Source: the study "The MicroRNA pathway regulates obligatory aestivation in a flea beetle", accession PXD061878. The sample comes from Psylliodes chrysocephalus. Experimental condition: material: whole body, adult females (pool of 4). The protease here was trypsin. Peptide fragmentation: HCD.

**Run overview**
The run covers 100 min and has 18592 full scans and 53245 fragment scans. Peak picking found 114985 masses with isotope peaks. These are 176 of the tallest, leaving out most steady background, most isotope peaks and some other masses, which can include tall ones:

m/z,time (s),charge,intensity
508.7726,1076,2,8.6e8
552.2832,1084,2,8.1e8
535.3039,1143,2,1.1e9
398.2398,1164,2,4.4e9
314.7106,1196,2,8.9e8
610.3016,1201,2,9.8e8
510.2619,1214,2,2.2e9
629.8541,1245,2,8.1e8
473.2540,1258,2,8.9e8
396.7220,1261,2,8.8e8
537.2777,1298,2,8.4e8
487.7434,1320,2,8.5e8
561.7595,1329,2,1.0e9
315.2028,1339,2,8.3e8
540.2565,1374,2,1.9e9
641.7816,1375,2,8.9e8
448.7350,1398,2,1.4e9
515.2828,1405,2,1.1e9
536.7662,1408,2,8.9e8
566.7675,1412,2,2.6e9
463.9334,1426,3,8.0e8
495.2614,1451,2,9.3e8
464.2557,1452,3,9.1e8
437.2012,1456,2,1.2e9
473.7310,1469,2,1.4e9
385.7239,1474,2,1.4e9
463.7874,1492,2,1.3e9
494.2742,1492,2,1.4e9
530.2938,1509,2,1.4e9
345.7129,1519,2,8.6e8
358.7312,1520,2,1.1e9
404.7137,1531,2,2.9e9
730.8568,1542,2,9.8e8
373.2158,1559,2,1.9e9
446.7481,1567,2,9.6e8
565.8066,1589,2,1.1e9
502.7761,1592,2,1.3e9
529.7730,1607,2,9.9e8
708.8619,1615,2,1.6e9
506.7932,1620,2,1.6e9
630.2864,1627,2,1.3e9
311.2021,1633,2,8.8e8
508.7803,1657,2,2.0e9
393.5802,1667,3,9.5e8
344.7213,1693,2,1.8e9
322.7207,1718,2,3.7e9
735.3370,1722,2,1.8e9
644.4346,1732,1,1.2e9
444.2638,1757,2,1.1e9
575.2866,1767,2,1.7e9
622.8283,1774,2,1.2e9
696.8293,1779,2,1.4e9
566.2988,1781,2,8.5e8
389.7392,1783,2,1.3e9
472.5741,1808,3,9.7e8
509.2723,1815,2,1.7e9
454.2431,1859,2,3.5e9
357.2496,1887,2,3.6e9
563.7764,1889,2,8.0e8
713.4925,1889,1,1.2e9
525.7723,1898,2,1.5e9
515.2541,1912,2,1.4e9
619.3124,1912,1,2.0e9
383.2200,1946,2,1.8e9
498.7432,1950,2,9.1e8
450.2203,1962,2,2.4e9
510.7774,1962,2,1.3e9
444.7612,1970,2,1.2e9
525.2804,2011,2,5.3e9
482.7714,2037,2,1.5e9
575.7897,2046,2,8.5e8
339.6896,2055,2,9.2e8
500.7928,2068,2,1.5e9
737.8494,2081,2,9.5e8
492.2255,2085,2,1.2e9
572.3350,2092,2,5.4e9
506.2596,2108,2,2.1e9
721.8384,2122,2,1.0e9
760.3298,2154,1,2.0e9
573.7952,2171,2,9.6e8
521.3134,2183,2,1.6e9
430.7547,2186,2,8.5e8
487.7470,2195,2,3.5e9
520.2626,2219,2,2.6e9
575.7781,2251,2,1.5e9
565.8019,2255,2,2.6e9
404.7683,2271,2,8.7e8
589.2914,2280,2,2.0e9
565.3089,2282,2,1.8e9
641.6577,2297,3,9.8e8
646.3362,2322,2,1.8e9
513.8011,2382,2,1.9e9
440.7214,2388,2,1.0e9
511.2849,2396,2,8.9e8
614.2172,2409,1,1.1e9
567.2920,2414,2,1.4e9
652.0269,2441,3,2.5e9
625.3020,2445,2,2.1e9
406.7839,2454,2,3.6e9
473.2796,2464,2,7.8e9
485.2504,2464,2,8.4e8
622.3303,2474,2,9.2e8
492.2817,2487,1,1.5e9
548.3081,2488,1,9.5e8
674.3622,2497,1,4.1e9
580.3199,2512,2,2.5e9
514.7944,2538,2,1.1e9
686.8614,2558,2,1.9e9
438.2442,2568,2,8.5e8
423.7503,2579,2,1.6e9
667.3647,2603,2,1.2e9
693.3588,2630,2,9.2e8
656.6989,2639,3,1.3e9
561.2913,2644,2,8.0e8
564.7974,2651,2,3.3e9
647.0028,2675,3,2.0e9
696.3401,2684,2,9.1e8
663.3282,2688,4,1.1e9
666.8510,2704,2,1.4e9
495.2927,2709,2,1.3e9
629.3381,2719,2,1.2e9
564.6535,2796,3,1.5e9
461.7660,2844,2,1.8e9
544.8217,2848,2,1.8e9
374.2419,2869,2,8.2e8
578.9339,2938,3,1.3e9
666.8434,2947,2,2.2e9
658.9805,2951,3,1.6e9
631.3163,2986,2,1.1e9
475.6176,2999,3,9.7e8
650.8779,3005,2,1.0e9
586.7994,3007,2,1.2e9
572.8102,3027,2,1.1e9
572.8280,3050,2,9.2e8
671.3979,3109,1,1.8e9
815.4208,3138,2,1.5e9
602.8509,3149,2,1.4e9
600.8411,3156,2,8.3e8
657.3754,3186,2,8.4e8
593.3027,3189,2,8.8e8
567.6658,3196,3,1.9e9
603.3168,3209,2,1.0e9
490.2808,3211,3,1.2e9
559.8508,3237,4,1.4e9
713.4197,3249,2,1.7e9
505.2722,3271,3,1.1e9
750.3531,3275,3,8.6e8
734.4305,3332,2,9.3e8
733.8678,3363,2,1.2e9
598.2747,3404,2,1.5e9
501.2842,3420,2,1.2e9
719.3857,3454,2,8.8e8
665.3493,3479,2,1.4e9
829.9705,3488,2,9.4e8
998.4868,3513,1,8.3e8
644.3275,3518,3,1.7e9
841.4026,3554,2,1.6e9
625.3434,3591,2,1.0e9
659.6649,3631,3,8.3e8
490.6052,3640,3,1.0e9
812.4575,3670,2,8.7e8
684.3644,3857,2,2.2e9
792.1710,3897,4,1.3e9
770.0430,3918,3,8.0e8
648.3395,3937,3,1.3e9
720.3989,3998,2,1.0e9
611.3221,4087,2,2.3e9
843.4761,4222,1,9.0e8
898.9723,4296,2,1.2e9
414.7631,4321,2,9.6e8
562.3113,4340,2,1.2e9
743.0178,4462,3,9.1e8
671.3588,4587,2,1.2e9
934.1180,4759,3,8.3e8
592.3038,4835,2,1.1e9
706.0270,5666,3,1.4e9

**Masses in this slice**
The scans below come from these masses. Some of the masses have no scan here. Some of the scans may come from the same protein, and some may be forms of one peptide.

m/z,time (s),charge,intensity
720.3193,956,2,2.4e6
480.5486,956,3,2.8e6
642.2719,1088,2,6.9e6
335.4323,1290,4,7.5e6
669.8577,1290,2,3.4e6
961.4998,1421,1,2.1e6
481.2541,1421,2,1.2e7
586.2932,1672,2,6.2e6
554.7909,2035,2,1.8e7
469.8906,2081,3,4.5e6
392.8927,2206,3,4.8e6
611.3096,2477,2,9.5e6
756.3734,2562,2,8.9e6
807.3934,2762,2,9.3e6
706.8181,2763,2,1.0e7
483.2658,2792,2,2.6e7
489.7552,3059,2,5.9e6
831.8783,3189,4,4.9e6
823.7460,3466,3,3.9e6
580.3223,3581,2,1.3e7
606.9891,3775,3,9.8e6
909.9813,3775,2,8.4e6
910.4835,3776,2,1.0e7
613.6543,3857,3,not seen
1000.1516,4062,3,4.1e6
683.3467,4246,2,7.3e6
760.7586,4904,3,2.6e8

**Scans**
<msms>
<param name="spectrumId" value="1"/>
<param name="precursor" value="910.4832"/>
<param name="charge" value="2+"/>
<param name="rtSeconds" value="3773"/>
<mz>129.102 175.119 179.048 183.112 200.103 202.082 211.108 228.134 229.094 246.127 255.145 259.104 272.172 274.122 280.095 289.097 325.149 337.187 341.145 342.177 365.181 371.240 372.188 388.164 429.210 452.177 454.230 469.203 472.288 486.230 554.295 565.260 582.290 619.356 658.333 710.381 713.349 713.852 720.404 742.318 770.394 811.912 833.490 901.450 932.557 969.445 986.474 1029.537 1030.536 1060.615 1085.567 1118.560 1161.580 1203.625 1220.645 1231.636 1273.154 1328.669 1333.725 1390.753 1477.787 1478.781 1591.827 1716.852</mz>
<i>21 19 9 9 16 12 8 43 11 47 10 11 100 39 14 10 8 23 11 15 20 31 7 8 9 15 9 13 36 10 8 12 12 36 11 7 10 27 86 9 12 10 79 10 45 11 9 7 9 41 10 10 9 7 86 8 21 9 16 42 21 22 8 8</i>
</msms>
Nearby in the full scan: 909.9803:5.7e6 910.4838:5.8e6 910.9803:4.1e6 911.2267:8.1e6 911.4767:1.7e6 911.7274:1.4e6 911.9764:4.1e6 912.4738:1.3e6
Sequence: LNNSGLC[Carbamidomethyl]QVITFTVPR isolated at M+1 - high
Protein: Coronin (PSYICH_LOCUS3193, A0A9P0CIT1)
What each peak is: y_1 = 175.12, y_2 = 272.17, y_3 = 371.24, y_4 = 472.29, y_5 = 619.36, y_6 = 720.40, y_7 = 833.49, y_8 = 932.56, y_9 = 1060.62, y_10 = 1220.65, y_11 = 1333.73, y_12 = 1390.75, y_13 = 1477.79, y_14 = 1591.83, b_2 = 228.13, b_3 = 342.18, b_4 = 429.21, b_5 = 486.23, b_9 = 986.47, y_2-NH3 = 255.15, y_10-NH3 = 1203.63, b_2-NH3 = 211.11, b_3-NH3 = 325.15, b_5-NH3 = 469.20, b_6-NH3 = 582.29, b_7-NH3 = 742.32, b_9-NH3 = 969.45, int(NS) = 202.08, int(NN) = 229.09, int(LC[Carbamidomethyl]-CO) = 246.13, int(NSG) = 259.10, int(LC[Carbamidomethyl]) = 274.12, int(C[Carbamidomethyl]Q) = 289.10, int(NSGL) = 372.19, int(C[Carbamidomethyl]QV) = 388.16, y_13 isotope = 1478.78

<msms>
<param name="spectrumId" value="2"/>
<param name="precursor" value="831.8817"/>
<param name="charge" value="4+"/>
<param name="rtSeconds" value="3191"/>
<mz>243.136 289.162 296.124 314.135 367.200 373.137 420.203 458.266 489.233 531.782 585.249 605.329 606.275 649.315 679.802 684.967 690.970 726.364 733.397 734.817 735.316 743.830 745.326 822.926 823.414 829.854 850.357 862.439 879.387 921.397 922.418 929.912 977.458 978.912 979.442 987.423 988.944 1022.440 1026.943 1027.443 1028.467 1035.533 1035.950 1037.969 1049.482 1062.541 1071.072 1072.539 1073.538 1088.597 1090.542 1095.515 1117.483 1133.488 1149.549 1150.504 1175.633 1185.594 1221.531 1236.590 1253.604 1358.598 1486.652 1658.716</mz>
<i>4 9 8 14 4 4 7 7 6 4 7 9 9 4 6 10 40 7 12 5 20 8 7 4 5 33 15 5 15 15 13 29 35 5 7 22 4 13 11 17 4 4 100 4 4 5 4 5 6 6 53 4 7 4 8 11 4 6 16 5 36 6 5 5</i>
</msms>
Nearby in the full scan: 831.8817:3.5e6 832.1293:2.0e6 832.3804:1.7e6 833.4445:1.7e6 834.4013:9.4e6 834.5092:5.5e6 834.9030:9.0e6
Sequence: KSELFQEDLYPDTVGDQHAQTADEWMGGR isolated at M+1 - high
Protein: Coronin (PSYICH_LOCUS3193, A0A9P0CIT1)
What each peak is: y_3 = 289.16, y_4 = 420.20, y_5 = 606.28, y_6 = 735.32, y_7 = 850.36, y_8 = 921.40, y_9 = 1022.44, y_10 = 1150.50, y_11 = 1221.53, y_12 = 1358.60, y_12++ = 679.80, y_13 = 1486.65, y_13++ = 743.83, y_15 = 1658.72, y_15++ = 829.85, y_16++ = 879.39, y_17++ = 929.91, y_18++ = 987.42, y_19++ = 1035.95, y_19+++ = 690.97, y_20++ = 1117.48, y_20+++ = 745.33, b_4 = 458.27, b_5 = 605.33, b_6 = 733.40, b_6++ = 367.20, b_7 = 862.44, b_8 = 977.46, b_8++ = 489.23, b_9 = 1090.54, b_10 = 1253.60, y_13-H2O++ = 734.82, y_18-NH3++ = 978.91, y_19-H2O++ = 1026.94, y_19-NH3++ = 1027.44, b_9-H2O = 1072.54, b_10-NH3 = 1236.59, a_9 = 1062.54, int(EL) = 243.14, int(PDT-H2O) = 296.12, int(PDT) = 314.14, int(QED) = 373.14, int(PDTVGD) = 585.25, b_9-H2O isotope = 1073.54

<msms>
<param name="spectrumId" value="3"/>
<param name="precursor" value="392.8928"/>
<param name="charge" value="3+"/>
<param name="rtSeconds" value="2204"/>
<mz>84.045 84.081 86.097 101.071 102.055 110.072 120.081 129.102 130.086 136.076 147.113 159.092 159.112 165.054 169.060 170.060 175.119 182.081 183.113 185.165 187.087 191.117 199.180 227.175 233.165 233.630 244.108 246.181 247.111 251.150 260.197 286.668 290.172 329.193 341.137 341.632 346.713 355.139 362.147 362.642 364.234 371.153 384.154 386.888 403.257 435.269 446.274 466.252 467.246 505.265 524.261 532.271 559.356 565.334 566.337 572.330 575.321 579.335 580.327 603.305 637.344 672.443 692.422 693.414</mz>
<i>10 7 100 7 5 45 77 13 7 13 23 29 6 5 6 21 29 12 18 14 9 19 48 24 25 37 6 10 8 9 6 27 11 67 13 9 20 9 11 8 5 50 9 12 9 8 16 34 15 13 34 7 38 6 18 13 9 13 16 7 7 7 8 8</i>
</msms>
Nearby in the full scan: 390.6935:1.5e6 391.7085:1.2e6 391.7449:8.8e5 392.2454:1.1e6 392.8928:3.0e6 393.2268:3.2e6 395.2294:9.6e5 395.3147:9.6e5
Sequence: QGWLLIHPGR - high
Protein: Fe2OG dioxygenase domain-containing protein (PSYICH_LOCUS13882, A0A9P0GJZ7)
What each peak is: y_1 = 175.12, y_3 = 329.19, y_4 = 466.25, y_4++ = 233.63, y_5 = 579.34, y_5++ = 290.17, y_6 = 692.42, y_6++ = 346.71, y_7++ = 403.26, b_2-NH3 = 169.06, b_3-NH3 = 355.14, b_5-H2O = 580.33, b_6-H2O = 693.41, a_1 = 101.07, precursor-H2O+++ = 386.89, int(LL-CO) = 199.18, int(LL) = 227.18, int(GW) = 244.11, int(IH) = 251.15, int(LIH) = 364.23, imm(Q-NH3) = 84.05, imm(L/I) = 86.10, imm(H) = 110.07, imm(W) = 159.09

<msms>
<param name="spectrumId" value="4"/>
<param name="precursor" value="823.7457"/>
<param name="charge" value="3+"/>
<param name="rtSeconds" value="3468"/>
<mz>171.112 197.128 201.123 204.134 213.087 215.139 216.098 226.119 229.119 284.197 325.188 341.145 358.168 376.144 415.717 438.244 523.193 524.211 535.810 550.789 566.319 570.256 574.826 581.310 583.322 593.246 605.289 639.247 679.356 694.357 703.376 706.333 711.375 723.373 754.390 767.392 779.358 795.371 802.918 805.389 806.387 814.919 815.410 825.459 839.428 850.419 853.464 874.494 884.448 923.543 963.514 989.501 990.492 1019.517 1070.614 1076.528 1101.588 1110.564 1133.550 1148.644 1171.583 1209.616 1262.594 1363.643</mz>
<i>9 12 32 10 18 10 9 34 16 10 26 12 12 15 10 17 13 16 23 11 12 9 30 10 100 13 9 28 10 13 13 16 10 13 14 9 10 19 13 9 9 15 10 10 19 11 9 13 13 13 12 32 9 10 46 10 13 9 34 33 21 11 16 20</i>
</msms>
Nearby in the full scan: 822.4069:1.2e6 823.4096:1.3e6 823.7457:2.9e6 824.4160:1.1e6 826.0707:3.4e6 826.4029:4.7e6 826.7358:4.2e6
Sequence: KC[Carbamidomethyl]DIYFAVDSVAHIDNPYTLK - low
Protein: Fe2OG dioxygenase domain-containing protein (PSYICH_LOCUS13882, A0A9P0GJZ7), if the peptide is right
What each peak is: y_7 = 850.42, y_8 = 963.51, y_9++ = 550.79, y_12++ = 679.36

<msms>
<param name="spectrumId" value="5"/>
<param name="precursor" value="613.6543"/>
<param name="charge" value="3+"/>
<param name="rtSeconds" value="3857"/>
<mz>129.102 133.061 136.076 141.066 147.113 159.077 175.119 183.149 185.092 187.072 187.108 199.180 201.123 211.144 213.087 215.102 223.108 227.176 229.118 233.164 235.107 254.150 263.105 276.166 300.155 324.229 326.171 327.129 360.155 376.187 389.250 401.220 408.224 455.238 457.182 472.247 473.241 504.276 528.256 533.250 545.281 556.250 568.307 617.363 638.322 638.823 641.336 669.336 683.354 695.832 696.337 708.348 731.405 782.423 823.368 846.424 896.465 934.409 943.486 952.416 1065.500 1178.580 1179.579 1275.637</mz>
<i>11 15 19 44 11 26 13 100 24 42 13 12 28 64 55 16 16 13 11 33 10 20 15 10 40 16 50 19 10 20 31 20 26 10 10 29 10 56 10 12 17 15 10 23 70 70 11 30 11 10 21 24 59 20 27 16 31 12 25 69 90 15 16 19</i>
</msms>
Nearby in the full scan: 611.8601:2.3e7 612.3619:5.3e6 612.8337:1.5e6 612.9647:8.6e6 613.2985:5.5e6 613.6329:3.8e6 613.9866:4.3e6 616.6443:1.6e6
Sequence: VDFGHLINPDNLDITR - high
Protein: Fe2OG dioxygenase domain-containing protein (PSYICH_LOCUS13882, A0A9P0GJZ7)
What each peak is: y_1 = 175.12, y_2 = 276.17, y_3 = 389.25, y_4 = 504.28, y_5 = 617.36, y_6 = 731.41, y_7 = 846.42, y_8 = 943.49, y_8++ = 472.25, b_2 = 215.10, b_5 = 556.25, b_6 = 669.34, b_7 = 782.42, b_8 = 896.47, b_6-H2O++ = 326.17, a_2 = 187.11, a_5 = 528.26, a_6 = 641.34, int(NPD) = 327.13, int(FGHL) = 455.24, int(DFGH) = 457.18

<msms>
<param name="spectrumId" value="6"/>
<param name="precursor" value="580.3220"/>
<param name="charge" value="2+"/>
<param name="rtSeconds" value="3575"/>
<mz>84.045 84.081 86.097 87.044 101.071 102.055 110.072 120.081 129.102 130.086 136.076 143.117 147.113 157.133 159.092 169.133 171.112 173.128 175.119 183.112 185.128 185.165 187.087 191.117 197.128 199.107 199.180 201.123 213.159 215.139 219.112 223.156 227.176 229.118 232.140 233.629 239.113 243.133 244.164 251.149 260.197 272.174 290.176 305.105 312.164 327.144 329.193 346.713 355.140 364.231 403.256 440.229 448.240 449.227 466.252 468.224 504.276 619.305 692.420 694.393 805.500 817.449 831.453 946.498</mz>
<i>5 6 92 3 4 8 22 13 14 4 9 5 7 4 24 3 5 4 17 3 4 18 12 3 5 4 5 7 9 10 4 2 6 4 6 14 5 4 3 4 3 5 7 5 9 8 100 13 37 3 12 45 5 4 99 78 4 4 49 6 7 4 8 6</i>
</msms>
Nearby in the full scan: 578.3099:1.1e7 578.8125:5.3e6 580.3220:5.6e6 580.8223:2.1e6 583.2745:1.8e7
Relative to scan 3, the neutral mass is about 17.03 Da lighter. Shared peaks include that scan's y_1, y_3, y_4, y_6, y_6++ and y_7++.
Sequence: [Gln->pyro-Glu]-QGWLLIHPGR - high
Protein: Fe2OG dioxygenase domain-containing protein (PSYICH_LOCUS13882, A0A9P0GJZ7)
What each peak is: y_1 = 175.12, y_2 = 232.14, y_3 = 329.19, y_4 = 466.25, y_6 = 692.42, y_6++ = 346.71, y_7 = 805.50, y_7++ = 403.26, b_3 = 355.14, b_4 = 468.22, b_6 = 694.39, b_7 = 831.45, y_3-NH3 = 312.16, y_4-H2O = 448.24, y_4-NH3 = 449.23, a_1 = 84.05, a_3 = 327.14, a_4 = 440.23, int(LL-CO) = 199.18, int(IH-CO) = 223.16, int(LL) = 227.18, int(IH) = 251.15, int(LIH) = 364.23, imm(L/I) = 86.10, imm(Q) = 101.07, imm(H) = 110.07, imm(W) = 159.09

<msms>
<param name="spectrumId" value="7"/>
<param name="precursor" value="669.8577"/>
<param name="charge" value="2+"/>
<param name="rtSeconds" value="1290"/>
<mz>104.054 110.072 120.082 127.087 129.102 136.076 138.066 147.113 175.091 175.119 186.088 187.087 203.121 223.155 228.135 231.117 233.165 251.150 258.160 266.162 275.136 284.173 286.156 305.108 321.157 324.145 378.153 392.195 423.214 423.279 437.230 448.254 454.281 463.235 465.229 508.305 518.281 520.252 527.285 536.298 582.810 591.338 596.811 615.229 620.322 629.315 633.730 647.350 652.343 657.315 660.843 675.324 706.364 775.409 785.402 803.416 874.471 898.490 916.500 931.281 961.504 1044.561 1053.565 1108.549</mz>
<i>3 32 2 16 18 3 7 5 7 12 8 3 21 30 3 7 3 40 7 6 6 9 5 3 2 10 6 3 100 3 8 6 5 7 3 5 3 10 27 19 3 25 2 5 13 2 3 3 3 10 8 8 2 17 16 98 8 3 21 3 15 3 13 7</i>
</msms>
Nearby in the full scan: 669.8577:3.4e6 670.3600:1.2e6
Sequence: VWHIPDHGLHK - high
Protein: Coronin (PSYICH_LOCUS3193, A0A9P0CIT1)
What each peak is: y_1 = 147.11, y_2 = 284.17, y_4 = 454.28, y_5 = 591.34, y_6 = 706.36, y_7 = 803.42, y_8 = 916.50, y_9 = 1053.57, y_9++ = 527.29, y_10++ = 620.32, b_2 = 286.16, b_3 = 423.21, b_4 = 536.30, b_10++ = 596.81, y_1-H2O = 129.10, y_2-H2O = 266.16, y_7-H2O = 785.40, y_8-H2O = 898.49, b_4-H2O = 518.28, a_2 = 258.16, a_4 = 508.31, int(HI-CO) = 223.16, int(HI) = 251.15, int(WH) = 324.15, int(WHI) = 437.23, int(HIPD) = 463.24, int(PDHGL) = 520.25, int(PDHGLH) = 657.32, imm(H) = 110.07

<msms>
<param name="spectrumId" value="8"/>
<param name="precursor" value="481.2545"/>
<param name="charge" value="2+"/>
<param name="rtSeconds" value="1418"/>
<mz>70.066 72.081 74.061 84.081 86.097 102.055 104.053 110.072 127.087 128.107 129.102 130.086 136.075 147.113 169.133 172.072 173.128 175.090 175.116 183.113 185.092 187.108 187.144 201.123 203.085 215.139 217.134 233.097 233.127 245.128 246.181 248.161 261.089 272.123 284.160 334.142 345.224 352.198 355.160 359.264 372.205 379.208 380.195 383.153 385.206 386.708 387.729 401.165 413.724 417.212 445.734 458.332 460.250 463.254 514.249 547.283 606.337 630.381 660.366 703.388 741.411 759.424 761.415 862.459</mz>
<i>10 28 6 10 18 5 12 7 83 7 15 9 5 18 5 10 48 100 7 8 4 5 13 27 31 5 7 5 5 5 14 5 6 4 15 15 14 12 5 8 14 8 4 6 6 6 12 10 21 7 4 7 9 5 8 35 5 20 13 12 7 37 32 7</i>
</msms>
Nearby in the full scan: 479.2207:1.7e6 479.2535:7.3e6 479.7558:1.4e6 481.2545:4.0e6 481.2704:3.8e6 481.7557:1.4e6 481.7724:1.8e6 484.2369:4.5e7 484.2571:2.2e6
Sequence: AMEGDVIVK - high
Protein: Coronin (PSYICH_LOCUS3193, A0A9P0CIT1)
What each peak is: y_1 = 147.11, y_2 = 246.18, y_3 = 359.26, y_4 = 458.33, y_6 = 630.38, y_7 = 759.42, y_8++ = 445.73, b_2 = 203.09, y_1-H2O = 129.10, y_1-NH3 = 130.09, y_7-H2O = 741.41, a_2 = 175.09, int(GDV) = 272.12, int(GDVI) = 385.21, int(EGDV) = 401.17, imm(V) = 72.08, imm(K-NH3) = 84.08, imm(L/I) = 86.10, imm(E) = 102.06, imm(M) = 104.05

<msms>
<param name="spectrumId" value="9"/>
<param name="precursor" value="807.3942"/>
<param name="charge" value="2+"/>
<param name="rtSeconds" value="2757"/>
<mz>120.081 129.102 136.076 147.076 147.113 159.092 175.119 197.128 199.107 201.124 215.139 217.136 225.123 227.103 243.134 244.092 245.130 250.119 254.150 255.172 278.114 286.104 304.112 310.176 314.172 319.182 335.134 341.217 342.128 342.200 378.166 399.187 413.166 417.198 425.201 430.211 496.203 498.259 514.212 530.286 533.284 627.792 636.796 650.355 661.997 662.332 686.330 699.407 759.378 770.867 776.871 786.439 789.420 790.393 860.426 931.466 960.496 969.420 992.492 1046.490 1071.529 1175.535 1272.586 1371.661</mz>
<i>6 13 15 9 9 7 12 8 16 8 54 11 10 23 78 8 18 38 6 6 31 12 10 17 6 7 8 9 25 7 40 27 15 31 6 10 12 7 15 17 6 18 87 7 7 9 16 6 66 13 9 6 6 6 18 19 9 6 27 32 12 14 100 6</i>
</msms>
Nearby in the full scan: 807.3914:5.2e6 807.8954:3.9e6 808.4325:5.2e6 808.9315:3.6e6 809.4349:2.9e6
Sequence: EIVPEDATPEWTAR - high
Protein: Fe2OG dioxygenase domain-containing protein (PSYICH_LOCUS13882, A0A9P0GJZ7)
What each peak is: y_1 = 175.12, y_4 = 533.28, y_5 = 662.33, y_6 = 759.38, y_7 = 860.43, y_8 = 931.47, y_9 = 1046.49, y_10 = 1175.54, y_11 = 1272.59, y_11++ = 636.80, y_12 = 1371.66, y_12++ = 686.33, b_2 = 243.13, b_3 = 342.20, y_11-H2O++ = 627.79, b_2-H2O = 225.12, a_2 = 215.14, int(VP) = 197.13, int(TP) = 199.11, int(PE) = 227.10, int(PED) = 342.13, int(ATPE) = 399.19, int(PEDA) = 413.17, int(PEDAT) = 514.21, imm(W) = 159.09

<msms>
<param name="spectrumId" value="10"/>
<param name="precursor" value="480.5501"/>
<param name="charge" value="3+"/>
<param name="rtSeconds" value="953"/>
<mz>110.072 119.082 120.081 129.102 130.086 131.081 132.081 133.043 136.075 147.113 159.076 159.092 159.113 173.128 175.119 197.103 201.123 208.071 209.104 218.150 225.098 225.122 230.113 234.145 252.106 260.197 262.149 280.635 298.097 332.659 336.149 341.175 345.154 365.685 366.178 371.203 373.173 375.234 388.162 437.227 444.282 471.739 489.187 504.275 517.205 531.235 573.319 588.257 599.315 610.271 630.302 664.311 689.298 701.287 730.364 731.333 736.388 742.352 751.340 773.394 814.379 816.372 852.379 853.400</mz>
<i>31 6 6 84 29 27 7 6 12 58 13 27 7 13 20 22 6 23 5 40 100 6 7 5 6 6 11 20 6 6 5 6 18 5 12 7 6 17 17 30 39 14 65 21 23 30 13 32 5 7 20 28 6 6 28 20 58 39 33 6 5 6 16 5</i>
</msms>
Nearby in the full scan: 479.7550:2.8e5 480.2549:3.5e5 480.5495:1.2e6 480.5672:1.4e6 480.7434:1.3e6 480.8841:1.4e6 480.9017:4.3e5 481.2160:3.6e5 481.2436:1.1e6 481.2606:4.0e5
Sequence: RGC[Carbamidomethyl]DVTSC[Carbamidomethyl]EISR - high
Protein: Coronin (PSYICH_LOCUS3193, A0A9P0CIT1)
What each peak is: y_1 = 175.12, y_2 = 262.15, y_3 = 375.23, y_4 = 504.28, y_5 = 664.31, y_5++ = 332.66, y_6 = 751.34, y_7 = 852.38, b_4 = 489.19, b_5 = 588.26, b_6 = 689.30, b_6++ = 345.15, b_2-NH3 = 197.10, b_6-H2O++ = 336.15, imm(C(cam)) = 133.04

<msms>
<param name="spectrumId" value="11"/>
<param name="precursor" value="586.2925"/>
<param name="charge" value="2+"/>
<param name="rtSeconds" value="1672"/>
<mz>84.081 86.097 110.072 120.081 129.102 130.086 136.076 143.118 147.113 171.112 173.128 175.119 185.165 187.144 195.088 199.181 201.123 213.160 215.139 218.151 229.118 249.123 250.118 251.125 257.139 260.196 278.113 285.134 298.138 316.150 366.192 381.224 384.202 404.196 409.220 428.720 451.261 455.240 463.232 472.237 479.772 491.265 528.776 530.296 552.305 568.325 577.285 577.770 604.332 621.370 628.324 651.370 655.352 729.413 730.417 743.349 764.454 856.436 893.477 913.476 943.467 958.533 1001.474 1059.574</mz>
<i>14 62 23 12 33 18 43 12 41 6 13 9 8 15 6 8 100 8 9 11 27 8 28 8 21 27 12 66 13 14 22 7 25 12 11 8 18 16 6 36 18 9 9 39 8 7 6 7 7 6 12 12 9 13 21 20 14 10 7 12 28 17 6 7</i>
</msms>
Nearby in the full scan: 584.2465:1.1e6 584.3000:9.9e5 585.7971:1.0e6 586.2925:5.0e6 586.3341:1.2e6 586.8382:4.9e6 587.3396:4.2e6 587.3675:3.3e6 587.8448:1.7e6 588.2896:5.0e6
Sequence: DLSLDHC[Carbamidomethyl]LAK - high
Protein: Fe2OG dioxygenase domain-containing protein (PSYICH_LOCUS13882, A0A9P0GJZ7)
What each peak is: y_1 = 147.11, y_2 = 218.15, y_4 = 491.27, y_5 = 628.32, y_6 = 743.35, y_7 = 856.44, y_7++ = 428.72, y_8 = 943.47, y_8++ = 472.24, y_9++ = 528.78, b_2 = 229.12, b_3 = 316.15, y_1-H2O = 129.10, y_1-NH3 = 130.09, y_8-H2O++ = 463.23, b_3-H2O = 298.14, a_2 = 201.12, precursor-H2O++ = 577.29, imm(K-NH3) = 84.08, imm(L/I) = 86.10, imm(H) = 110.07
Looks chimeric with: ITGHLVYELK/2 at m/z 586.84, with b_2 = 215.14, y_2 = 260.20, b_4 = 409.22, y_4 = 552.31, b_6 = 621.37, y_5 = 651.37, y_6 = 764.45, b_8 = 913.48, y_8 = 958.53

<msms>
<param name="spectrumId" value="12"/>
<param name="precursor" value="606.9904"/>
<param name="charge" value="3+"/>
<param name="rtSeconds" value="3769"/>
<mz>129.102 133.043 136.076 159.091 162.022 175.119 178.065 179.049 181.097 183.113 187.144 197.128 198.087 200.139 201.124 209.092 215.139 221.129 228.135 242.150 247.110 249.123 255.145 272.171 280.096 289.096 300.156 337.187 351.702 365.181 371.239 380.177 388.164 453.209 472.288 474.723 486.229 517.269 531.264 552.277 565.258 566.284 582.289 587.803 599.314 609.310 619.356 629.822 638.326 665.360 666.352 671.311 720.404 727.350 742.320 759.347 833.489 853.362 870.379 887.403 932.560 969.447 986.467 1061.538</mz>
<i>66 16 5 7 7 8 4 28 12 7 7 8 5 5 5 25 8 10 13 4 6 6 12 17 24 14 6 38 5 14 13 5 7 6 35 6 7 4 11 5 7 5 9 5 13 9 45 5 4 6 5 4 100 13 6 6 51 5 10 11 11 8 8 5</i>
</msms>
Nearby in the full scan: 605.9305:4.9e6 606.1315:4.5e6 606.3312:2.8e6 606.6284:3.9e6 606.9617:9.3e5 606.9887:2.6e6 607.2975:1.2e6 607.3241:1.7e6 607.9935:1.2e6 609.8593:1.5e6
Sequence: LNNSGLC[Carbamidomethyl]QVITFTVPR - high
Protein: Coronin (PSYICH_LOCUS3193, A0A9P0CIT1)
What each peak is: y_1 = 175.12, y_2 = 272.17, y_3 = 371.24, y_4 = 472.29, y_5 = 619.36, y_6 = 720.40, y_7 = 833.49, y_8 = 932.56, b_2 = 228.14, b_5 = 486.23, b_6 = 599.31, b_7 = 759.35, b_8 = 887.40, b_9 = 986.47, y_2-NH3 = 255.15, y_6-H2O++ = 351.70, b_6-NH3 = 582.29, b_7-NH3 = 742.32, b_8-NH3 = 870.38, b_9-NH3 = 969.45, a_2 = 200.14, int(TV-H2O) = 183.11, int(IT-CO) = 187.14, int(VP) = 197.13, int(TV) = 201.12, int(IT) = 215.14, int(TF-CO) = 221.13, int(TF) = 249.12, int(C[Carbamidomethyl]Q) = 289.10, int(C[Carbamidomethyl]QV) = 388.16, imm(C(cam)) = 133.04

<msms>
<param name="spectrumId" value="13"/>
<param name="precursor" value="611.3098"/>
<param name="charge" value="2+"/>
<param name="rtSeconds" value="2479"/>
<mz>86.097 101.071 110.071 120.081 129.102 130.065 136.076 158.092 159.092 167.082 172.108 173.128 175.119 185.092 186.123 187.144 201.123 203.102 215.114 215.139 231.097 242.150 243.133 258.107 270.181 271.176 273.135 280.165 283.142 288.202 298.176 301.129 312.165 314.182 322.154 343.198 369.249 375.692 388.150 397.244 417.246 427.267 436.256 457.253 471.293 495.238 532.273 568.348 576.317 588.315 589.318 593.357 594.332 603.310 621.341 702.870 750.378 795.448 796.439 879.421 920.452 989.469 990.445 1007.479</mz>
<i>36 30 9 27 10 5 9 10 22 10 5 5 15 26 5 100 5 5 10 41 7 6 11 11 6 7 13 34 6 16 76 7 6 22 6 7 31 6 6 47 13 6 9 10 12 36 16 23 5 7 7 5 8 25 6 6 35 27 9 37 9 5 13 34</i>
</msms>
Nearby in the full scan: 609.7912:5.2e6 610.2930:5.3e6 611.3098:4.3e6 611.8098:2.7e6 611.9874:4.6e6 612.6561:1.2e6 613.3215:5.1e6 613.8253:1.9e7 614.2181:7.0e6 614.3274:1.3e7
Sequence: TLQEFADEIR - high
Protein: Coronin (PSYICH_LOCUS3193, A0A9P0CIT1)
What each peak is: y_1 = 175.12, y_2 = 288.20, y_3 = 417.25, y_4 = 532.27, y_5 = 603.31, y_6 = 750.38, y_6++ = 375.69, y_7 = 879.42, y_8 = 1007.48, b_2 = 215.14, b_3 = 343.20, y_1-NH3 = 158.09, y_2-NH3 = 271.18, y_8-H2O = 989.47, y_8-NH3 = 990.45, y_8-H2O++ = 495.24, a_2 = 187.14, int(LQ) = 242.15, int(EI) = 243.13, int(QE) = 258.11, imm(L/I) = 86.10, imm(Q) = 101.07, imm(F) = 120.08

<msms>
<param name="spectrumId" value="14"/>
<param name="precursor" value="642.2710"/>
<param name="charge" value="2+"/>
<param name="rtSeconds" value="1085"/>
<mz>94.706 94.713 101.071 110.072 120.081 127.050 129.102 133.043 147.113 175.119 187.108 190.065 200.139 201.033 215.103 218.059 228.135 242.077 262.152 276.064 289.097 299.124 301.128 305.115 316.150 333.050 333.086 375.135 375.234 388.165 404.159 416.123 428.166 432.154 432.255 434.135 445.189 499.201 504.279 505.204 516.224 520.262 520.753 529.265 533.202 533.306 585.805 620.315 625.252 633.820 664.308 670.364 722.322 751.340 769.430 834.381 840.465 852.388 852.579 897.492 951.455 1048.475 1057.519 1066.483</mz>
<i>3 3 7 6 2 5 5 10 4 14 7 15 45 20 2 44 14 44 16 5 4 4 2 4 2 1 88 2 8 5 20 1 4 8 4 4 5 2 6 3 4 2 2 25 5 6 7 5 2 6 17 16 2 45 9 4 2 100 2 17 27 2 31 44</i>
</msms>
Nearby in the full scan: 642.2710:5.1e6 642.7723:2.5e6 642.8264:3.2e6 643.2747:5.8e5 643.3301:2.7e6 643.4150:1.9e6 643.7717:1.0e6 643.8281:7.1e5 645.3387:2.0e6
Relative to scan 10, this peptide measures about 156.10 Da lighter. Shared peaks include that scan's y_1, y_2, y_3, y_4, y_5, y_6 and y_7. Shifted by that mass: scan 10's b_4 to 333.09 (b_3 here), b_5 to 432.15 (b_4 here), b_6 to 533.20 (b_5 here).
Sequence: GC[Carbamidomethyl]DVTSC[Carbamidomethyl]EISR - high
Protein: Coronin (PSYICH_LOCUS3193, A0A9P0CIT1)
What each peak is: y_1 = 175.12, y_2 = 262.15, y_3 = 375.23, y_4 = 504.28, y_5 = 664.31, y_6 = 751.34, y_7 = 852.39, y_8 = 951.46, y_9 = 1066.48, b_2 = 218.06, b_3 = 333.09, b_4 = 432.15, b_5 = 533.20, y_7-H2O = 834.38, y_9-H2O = 1048.48, a_2 = 190.07, a_4 = 404.16, a_5 = 505.20, int(DV-CO) = 187.11, int(DV) = 215.10, int(C[Carbamidomethyl]D) = 276.06, int(DVT) = 316.15, int(C[Carbamidomethyl]DV) = 375.14, imm(C(cam)) = 133.04

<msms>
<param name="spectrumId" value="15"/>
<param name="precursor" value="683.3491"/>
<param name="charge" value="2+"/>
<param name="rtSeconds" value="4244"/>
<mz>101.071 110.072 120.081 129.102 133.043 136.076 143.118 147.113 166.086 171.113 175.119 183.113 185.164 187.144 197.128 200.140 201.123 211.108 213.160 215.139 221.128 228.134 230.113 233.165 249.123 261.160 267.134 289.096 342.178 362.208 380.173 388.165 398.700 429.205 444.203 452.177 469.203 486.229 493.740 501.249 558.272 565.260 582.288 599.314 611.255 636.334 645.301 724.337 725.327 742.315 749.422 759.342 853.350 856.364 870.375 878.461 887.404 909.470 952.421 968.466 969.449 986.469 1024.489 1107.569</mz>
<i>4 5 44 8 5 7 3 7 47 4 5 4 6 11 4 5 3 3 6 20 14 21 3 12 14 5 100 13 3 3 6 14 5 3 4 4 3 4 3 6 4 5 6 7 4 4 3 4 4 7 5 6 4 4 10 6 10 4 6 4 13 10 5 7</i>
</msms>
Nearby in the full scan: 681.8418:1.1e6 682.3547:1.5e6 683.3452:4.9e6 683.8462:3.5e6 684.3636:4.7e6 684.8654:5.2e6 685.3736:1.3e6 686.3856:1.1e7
Relative to scan 12, this peptide measures about 453.27 Da lighter. The peaks in common include that scan's b_2, b_5, b_6, b_7, b_8 and b_9. Moved by the same mass: scan 12's y_5 to 166.09 (y_1 here), y_6 to 267.13 (y_2 here).
Sequence: LNNSGLC[Carbamidomethyl]QVITF - high
Protein: Coronin (PSYICH_LOCUS3193, A0A9P0CIT1)
What each peak is: y_1 = 166.09, y_2 = 267.13, b_2 = 228.13, b_3 = 342.18, b_4 = 429.21, b_5 = 486.23, b_6 = 599.31, b_7 = 759.34, b_8 = 887.40, b_9 = 986.47, y_2-H2O = 249.12, y_3-H2O = 362.21, b_2-NH3 = 211.11, b_5-NH3 = 469.20, b_6-NH3 = 582.29, b_7-NH3 = 742.32, b_8-NH3 = 870.38, b_9-H2O = 968.47, b_9-NH3 = 969.45, a_2 = 200.14, int(GL-CO) = 143.12, int(GL) = 171.11, int(VI-CO) = 185.16, int(IT-CO) = 187.14, int(IT-H2O) = 197.13, int(VI) = 213.16, int(IT) = 215.14, int(C[Carbamidomethyl]Q) = 289.10, int(C[Carbamidomethyl]QV) = 388.17, int(LC[Carbamidomethyl]QV) = 501.25, imm(Q) = 101.07, imm(F) = 120.08, imm(C(cam)) = 133.04

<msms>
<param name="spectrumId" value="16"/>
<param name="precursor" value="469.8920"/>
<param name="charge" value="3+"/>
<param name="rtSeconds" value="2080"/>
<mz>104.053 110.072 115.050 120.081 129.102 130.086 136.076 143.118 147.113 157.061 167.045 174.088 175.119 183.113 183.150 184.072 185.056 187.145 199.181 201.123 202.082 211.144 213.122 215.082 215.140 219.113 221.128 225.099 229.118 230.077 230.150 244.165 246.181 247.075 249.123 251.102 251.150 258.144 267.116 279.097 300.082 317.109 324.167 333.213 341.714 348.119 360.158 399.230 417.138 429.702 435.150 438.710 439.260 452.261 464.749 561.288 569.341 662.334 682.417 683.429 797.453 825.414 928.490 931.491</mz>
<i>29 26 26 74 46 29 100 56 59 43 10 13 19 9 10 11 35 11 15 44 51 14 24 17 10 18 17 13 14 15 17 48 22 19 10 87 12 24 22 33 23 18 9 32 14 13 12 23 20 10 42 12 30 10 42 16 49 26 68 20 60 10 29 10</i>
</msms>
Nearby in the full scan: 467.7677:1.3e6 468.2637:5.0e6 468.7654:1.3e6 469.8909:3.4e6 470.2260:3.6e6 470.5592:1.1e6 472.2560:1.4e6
Sequence: SNDYMDIVHSVK - high
Protein: Fe2OG dioxygenase domain-containing protein (PSYICH_LOCUS13882, A0A9P0GJZ7)
What each peak is: y_1 = 147.11, y_2 = 246.18, y_3 = 333.21, y_5 = 569.34, y_6++ = 341.71, y_7 = 797.45, y_7++ = 399.23, y_8 = 928.49, y_8++ = 464.75, b_2 = 202.08, b_3 = 317.11, y_1-H2O = 129.10, y_1-NH3 = 130.09, y_4-H2O = 452.26, b_2-H2O = 184.07, b_2-NH3 = 185.06, b_3-NH3 = 300.08, a_2 = 174.09, int(DI-CO) = 201.12, int(HS) = 225.10, int(DI) = 229.12, int(ND) = 230.08, int(MD) = 247.08, int(DY-CO) = 251.10, int(DY) = 279.10, int(VHS) = 324.17, int(MDI) = 360.16, imm(M) = 104.05, imm(H) = 110.07, imm(Y) = 136.08

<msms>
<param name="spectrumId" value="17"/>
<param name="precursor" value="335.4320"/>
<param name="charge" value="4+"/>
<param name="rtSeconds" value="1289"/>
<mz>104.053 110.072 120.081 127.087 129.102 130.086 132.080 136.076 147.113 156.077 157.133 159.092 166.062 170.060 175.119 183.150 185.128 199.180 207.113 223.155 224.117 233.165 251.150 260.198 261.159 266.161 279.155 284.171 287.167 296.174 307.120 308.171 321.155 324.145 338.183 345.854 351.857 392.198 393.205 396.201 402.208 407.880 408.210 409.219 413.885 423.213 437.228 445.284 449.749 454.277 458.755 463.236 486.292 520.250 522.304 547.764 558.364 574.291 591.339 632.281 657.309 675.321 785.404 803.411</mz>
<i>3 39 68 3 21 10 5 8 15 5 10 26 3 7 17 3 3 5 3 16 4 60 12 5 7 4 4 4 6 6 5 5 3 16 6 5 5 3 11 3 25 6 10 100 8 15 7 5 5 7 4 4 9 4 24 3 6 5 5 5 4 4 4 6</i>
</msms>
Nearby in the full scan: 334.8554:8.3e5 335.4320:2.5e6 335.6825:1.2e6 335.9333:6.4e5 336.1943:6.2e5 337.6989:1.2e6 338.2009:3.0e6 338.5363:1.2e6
The same neutral mass as scan 7, at another charge and at about the same time. The peaks in common include that scan's b_3, y_1, y_2, y_4, y_5 and y_7.
Sequence: VWHIPDHGLHK - high
Protein: Coronin (PSYICH_LOCUS3193, A0A9P0CIT1)
What each peak is: y_1 = 147.11, y_2 = 284.17, y_4 = 454.28, y_5 = 591.34, y_5++ = 296.17, y_7 = 803.41, y_7++ = 402.21, y_8++ = 458.76, y_9+++ = 351.86, y_10+++ = 413.89, b_3 = 423.21, y_1-H2O = 129.10, y_1-NH3 = 130.09, y_2-H2O = 266.16, y_7-H2O = 785.40, y_7-H2O++ = 393.21, y_8-H2O++ = 449.75, b_5-H2O++ = 308.17, int(WHI) = 437.23, int(PDHGL) = 520.25, int(PDHGLH) = 657.31, imm(H) = 110.07, imm(W) = 159.09

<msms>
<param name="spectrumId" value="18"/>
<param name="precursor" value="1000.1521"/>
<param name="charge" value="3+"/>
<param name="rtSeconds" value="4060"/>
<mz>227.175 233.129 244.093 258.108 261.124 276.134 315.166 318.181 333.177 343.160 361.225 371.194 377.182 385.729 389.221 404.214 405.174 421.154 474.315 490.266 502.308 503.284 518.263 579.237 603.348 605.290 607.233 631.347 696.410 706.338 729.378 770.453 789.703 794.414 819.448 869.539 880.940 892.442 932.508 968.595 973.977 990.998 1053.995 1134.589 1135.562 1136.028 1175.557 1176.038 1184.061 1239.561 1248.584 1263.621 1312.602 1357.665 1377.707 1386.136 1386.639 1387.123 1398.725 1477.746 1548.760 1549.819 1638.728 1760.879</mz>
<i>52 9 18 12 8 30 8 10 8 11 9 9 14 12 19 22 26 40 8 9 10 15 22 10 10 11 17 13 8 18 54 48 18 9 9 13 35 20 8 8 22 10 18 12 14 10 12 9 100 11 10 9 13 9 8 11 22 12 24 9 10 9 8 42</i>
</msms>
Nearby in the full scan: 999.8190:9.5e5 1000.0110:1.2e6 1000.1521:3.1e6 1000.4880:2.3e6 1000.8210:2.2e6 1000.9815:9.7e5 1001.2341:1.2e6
Sequence: ILFGAEPYC[Carbamidomethyl]WPDATLENKYPEVAEGK isolated at M+1 - high
Protein: Fe2OG dioxygenase domain-containing protein (PSYICH_LOCUS13882, A0A9P0GJZ7)
What each peak is: y_3 = 333.18, y_4 = 404.21, y_5 = 503.28, y_7 = 729.38, y_8 = 892.44, y_10 = 1134.59, y_11 = 1263.62, y_13 = 1477.75, y_16 = 1760.88, y_16++ = 880.94, y_17++ = 973.98, y_18++ = 1054.00, y_20++ = 1184.06, y_21++ = 1248.58, y_23++ = 1312.60, y_24++ = 1386.14, b_2 = 227.18, b_5 = 502.31, b_6 = 631.35, y_3-H2O = 315.17, b_21-NH3++ = 1239.56, a_6 = 603.35, int(PY-CO) = 233.13, int(EN) = 244.09, int(GAE) = 258.11, int(PY) = 261.12, int(FGA) = 276.13, int(LFG) = 318.18, int(KYP) = 389.22, int(FGAE) = 405.17, int(PYC[Carbamidomethyl]) = 421.15, int(KYPE) = 518.26, int(PYC[Carbamidomethyl]W) = 607.23, y_24++ isotope = 1386.64

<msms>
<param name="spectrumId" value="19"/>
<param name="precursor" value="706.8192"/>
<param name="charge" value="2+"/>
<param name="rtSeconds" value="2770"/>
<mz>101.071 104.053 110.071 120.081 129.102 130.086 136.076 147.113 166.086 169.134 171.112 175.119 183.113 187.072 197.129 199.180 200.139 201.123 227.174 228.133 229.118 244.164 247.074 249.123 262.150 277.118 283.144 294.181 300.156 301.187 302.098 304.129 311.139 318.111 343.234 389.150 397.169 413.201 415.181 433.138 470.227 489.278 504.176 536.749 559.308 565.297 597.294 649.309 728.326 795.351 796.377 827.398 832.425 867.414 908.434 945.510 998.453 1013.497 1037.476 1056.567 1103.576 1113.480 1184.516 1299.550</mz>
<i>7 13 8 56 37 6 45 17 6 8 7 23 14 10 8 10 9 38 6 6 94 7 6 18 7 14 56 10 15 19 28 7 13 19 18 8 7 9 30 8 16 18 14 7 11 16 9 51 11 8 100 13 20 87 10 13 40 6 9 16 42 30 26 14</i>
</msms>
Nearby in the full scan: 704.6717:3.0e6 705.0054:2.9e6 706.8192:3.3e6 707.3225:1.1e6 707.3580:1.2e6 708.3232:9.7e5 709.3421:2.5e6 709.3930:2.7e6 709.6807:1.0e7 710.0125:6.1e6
Sequence: LDADMAFC[Carbamidomethyl]SNLR - high
Protein: Fe2OG dioxygenase domain-containing protein (PSYICH_LOCUS13882, A0A9P0GJZ7)
What each peak is: y_1 = 175.12, y_4 = 489.28, y_5 = 649.31, y_6 = 796.38, y_7 = 867.41, y_8 = 998.45, y_9 = 1113.48, y_10 = 1184.52, y_11 = 1299.55, b_2 = 229.12, b_3 = 300.16, b_4 = 415.18, b_4-H2O = 397.17, a_2 = 201.12, int(DA) = 187.07, int(NL-CO) = 200.14, int(NL) = 228.13, int(DM) = 247.07, int(DAD) = 302.10, int(ADM) = 318.11, int(ADMA) = 389.15, int(DADM) = 433.14, imm(M) = 104.05, imm(F) = 120.08
Looks chimeric with: FYGTLC[Carbamidomethyl]ISEPVK/2 at m/z 707.36, with y_1 = 147.11, b_2 = 311.14, y_3 = 343.23, y_5 = 559.31, y_7 = 832.43, y_8 = 945.51, y_10 = 1103.58

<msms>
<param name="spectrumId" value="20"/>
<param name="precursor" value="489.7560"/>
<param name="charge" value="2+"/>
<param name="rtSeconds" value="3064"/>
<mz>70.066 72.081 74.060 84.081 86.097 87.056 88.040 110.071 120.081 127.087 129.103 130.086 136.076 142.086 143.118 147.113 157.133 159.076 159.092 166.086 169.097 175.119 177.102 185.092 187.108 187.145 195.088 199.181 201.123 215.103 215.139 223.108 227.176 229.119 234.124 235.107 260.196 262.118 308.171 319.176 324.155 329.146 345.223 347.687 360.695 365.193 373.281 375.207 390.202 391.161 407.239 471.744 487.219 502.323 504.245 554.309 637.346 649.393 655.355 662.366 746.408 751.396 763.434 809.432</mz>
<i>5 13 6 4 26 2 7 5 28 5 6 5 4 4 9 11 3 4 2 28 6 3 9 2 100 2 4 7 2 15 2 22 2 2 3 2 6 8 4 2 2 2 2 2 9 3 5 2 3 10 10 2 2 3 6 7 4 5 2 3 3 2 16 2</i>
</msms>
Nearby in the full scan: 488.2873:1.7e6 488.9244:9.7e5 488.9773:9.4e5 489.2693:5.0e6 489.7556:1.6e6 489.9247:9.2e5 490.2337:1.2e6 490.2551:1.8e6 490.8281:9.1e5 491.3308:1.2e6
Sequence: HGLVFTTGF - high
Protein: Coronin (PSYICH_LOCUS3193, A0A9P0CIT1)
What each peak is: y_1 = 166.09, y_2 = 223.11, y_3 = 324.16, b_2 = 195.09, b_3 = 308.17, b_4 = 407.24, b_5 = 554.31, b_6 = 655.36, b_6-H2O = 637.35, b_6-H2O++ = 319.18, imm(V) = 72.08, imm(T) = 74.06, imm(L/I) = 86.10, imm(H) = 110.07, imm(F) = 120.08

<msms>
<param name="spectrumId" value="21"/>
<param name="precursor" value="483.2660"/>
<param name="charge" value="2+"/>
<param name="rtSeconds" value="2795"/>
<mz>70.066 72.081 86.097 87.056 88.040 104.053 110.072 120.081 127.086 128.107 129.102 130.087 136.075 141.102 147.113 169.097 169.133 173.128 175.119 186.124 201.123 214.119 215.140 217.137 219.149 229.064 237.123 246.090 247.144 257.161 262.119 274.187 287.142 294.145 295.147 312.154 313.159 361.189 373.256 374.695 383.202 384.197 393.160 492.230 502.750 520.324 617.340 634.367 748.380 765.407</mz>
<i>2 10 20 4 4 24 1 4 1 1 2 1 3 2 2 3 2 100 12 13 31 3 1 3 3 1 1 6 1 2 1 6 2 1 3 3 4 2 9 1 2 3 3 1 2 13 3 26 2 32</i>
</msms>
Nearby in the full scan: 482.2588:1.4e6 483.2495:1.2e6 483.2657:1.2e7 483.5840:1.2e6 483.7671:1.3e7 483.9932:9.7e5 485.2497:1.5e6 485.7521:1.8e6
Sequence: SLMNFVVR - high
Protein: Fe2OG dioxygenase domain-containing protein (PSYICH_LOCUS13882, A0A9P0GJZ7)
What each peak is: y_1 = 175.12, y_2 = 274.19, y_3 = 373.26, y_4 = 520.32, y_5 = 634.37, y_6 = 765.41, b_2 = 201.12, y_2-NH3 = 257.16, y_5-NH3 = 617.34, y_6-NH3 = 748.38, y_6-NH3++ = 374.70, a_2 = 173.13, int(FV-CO) = 219.15, int(MN) = 246.09, int(FV) = 247.14, int(NF) = 262.12, int(NFV) = 361.19, int(MNF) = 393.16, int(MNFV) = 492.23, imm(V) = 72.08, imm(L/I) = 86.10, imm(N) = 87.06, imm(M) = 104.05, imm(F) = 120.08

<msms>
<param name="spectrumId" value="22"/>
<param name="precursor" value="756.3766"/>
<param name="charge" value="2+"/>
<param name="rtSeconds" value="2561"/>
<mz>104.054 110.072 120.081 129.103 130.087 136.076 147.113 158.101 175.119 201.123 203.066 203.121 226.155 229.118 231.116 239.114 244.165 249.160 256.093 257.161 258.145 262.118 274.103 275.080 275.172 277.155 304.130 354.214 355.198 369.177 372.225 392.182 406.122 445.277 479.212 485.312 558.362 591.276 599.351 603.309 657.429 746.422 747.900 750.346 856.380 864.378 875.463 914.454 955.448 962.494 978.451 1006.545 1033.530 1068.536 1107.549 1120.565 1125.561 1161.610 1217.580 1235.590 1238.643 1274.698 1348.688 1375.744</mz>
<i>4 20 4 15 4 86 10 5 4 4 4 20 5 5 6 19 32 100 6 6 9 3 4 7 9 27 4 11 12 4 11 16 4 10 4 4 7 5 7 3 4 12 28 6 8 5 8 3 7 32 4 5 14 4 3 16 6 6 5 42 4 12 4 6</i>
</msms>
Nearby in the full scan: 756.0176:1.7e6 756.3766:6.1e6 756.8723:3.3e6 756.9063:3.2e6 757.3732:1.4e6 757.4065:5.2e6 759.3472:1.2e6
Sequence: YLDSASEFNIQPK - high
Protein: Fe2OG dioxygenase domain-containing protein (PSYICH_LOCUS13882, A0A9P0GJZ7)
What each peak is: y_1 = 147.11, y_2 = 244.17, y_3 = 372.23, y_4 = 485.31, y_5 = 599.35, y_6 = 746.42, y_7 = 875.46, y_8 = 962.49, y_9 = 1033.53, y_10 = 1120.57, y_11 = 1235.59, b_2 = 277.16, b_3 = 392.18, b_4 = 479.21, y_1-H2O = 129.10, y_1-NH3 = 130.09, y_2-H2O = 226.16, y_3-H2O = 354.21, y_3-NH3 = 355.20, y_11-H2O = 1217.58, a_2 = 249.16, int(LD-CO) = 201.12, int(DS) = 203.07, int(LD) = 229.12, int(DSA-H2O) = 256.09, int(FN) = 262.12, int(DSA) = 274.10, imm(F) = 120.08, imm(Y) = 136.08
Looks chimeric with: HTLC[Carbamidomethyl]MNVVLGIQK/2 at m/z 756.90, with b_2 = 239.11, y_2 = 275.17, y_4 = 445.28, y_5 = 558.36, y_6 = 657.43, b_7 = 856.38, b_8 = 955.45, b_9 = 1068.54, b_10 = 1125.56, y_10 = 1161.61, b_11 = 1238.64, y_11 = 1274.70, y_12 = 1375.74

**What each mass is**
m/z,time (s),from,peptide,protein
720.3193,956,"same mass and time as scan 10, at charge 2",RGC[Carbamidomethyl]DVTSC[Carbamidomethyl]EISR,Coronin (A0A9P0CIT1)
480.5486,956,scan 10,RGC[Carbamidomethyl]DVTSC[Carbamidomethyl]EISR,Coronin (A0A9P0CIT1)
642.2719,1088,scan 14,GC[Carbamidomethyl]DVTSC[Carbamidomethyl]EISR,Coronin (A0A9P0CIT1)
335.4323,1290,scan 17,VWHIPDHGLHK,Coronin (A0A9P0CIT1)
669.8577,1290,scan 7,VWHIPDHGLHK,Coronin (A0A9P0CIT1)
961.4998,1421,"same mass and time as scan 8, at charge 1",AMEGDVIVK,Coronin (A0A9P0CIT1)
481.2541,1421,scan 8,AMEGDVIVK,Coronin (A0A9P0CIT1)
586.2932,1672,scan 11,DLSLDHC[Carbamidomethyl]LAK,Fe2OG dioxygenase domain-containing protein (A0A9P0GJZ7)
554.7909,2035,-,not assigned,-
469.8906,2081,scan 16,SNDYMDIVHSVK,Fe2OG dioxygenase domain-containing protein (A0A9P0GJZ7)
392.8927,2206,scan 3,QGWLLIHPGR,Fe2OG dioxygenase domain-containing protein (A0A9P0GJZ7)
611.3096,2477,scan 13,TLQEFADEIR,Coronin (A0A9P0CIT1)
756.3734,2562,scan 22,YLDSASEFNIQPK,Fe2OG dioxygenase domain-containing protein (A0A9P0GJZ7)
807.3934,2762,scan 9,EIVPEDATPEWTAR,Fe2OG dioxygenase domain-containing protein (A0A9P0GJZ7)
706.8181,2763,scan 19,LDADMAFC[Carbamidomethyl]SNLR,Fe2OG dioxygenase domain-containing protein (A0A9P0GJZ7)
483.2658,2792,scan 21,SLMNFVVR,Fe2OG dioxygenase domain-containing protein (A0A9P0GJZ7)
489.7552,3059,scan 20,HGLVFTTGF,Coronin (A0A9P0CIT1)
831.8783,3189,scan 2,KSELFQEDLYPDTVGDQHAQTADEWMGGR isolated at M+1,Coronin (A0A9P0CIT1)
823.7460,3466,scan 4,KC[Carbamidomethyl]DIYFAVDSVAHIDNPYTLK (uncertain),"Fe2OG dioxygenase domain-containing protein (A0A9P0GJZ7), if the peptide is right"
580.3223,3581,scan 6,[Gln->pyro-Glu]-QGWLLIHPGR,Fe2OG dioxygenase domain-containing protein (A0A9P0GJZ7)
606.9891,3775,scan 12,LNNSGLC[Carbamidomethyl]QVITFTVPR,Coronin (A0A9P0CIT1)
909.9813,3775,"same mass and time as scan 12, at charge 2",LNNSGLC[Carbamidomethyl]QVITFTVPR,Coronin (A0A9P0CIT1)
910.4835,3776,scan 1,LNNSGLC[Carbamidomethyl]QVITFTVPR isolated at M+1,Coronin (A0A9P0CIT1)
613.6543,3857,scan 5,VDFGHLINPDNLDITR,Fe2OG dioxygenase domain-containing protein (A0A9P0GJZ7)
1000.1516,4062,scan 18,ILFGAEPYC[Carbamidomethyl]WPDATLENKYPEVAEGK isolated at M+1,Fe2OG dioxygenase domain-containing protein (A0A9P0GJZ7)
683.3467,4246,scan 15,LNNSGLC[Carbamidomethyl]QVITF,Coronin (A0A9P0CIT1)
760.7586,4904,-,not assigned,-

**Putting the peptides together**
- Scans 1, 2, 7, 8, 10, 12, 13, 14, 15, 17 and 20: 9 peptides of Coronin (PSYICH_LOCUS3193, A0A9P0CIT1). These scans cover residues 108-118, 228-236, 322-333, 337-381, 432-441 and 456-464 of its 508 residues.
- Scans 3, 5, 6, 9, 11, 16, 18, 19, 21 and 22: 9 peptides of Fe2OG dioxygenase domain-containing protein (PSYICH_LOCUS13882, A0A9P0GJZ7). These scans cover residues 41-53, 122-147, 353-376, 434-445, 480-491, 503-518, 649-656 and 706-715 of its 739 residues. Scan 4 may belong here too.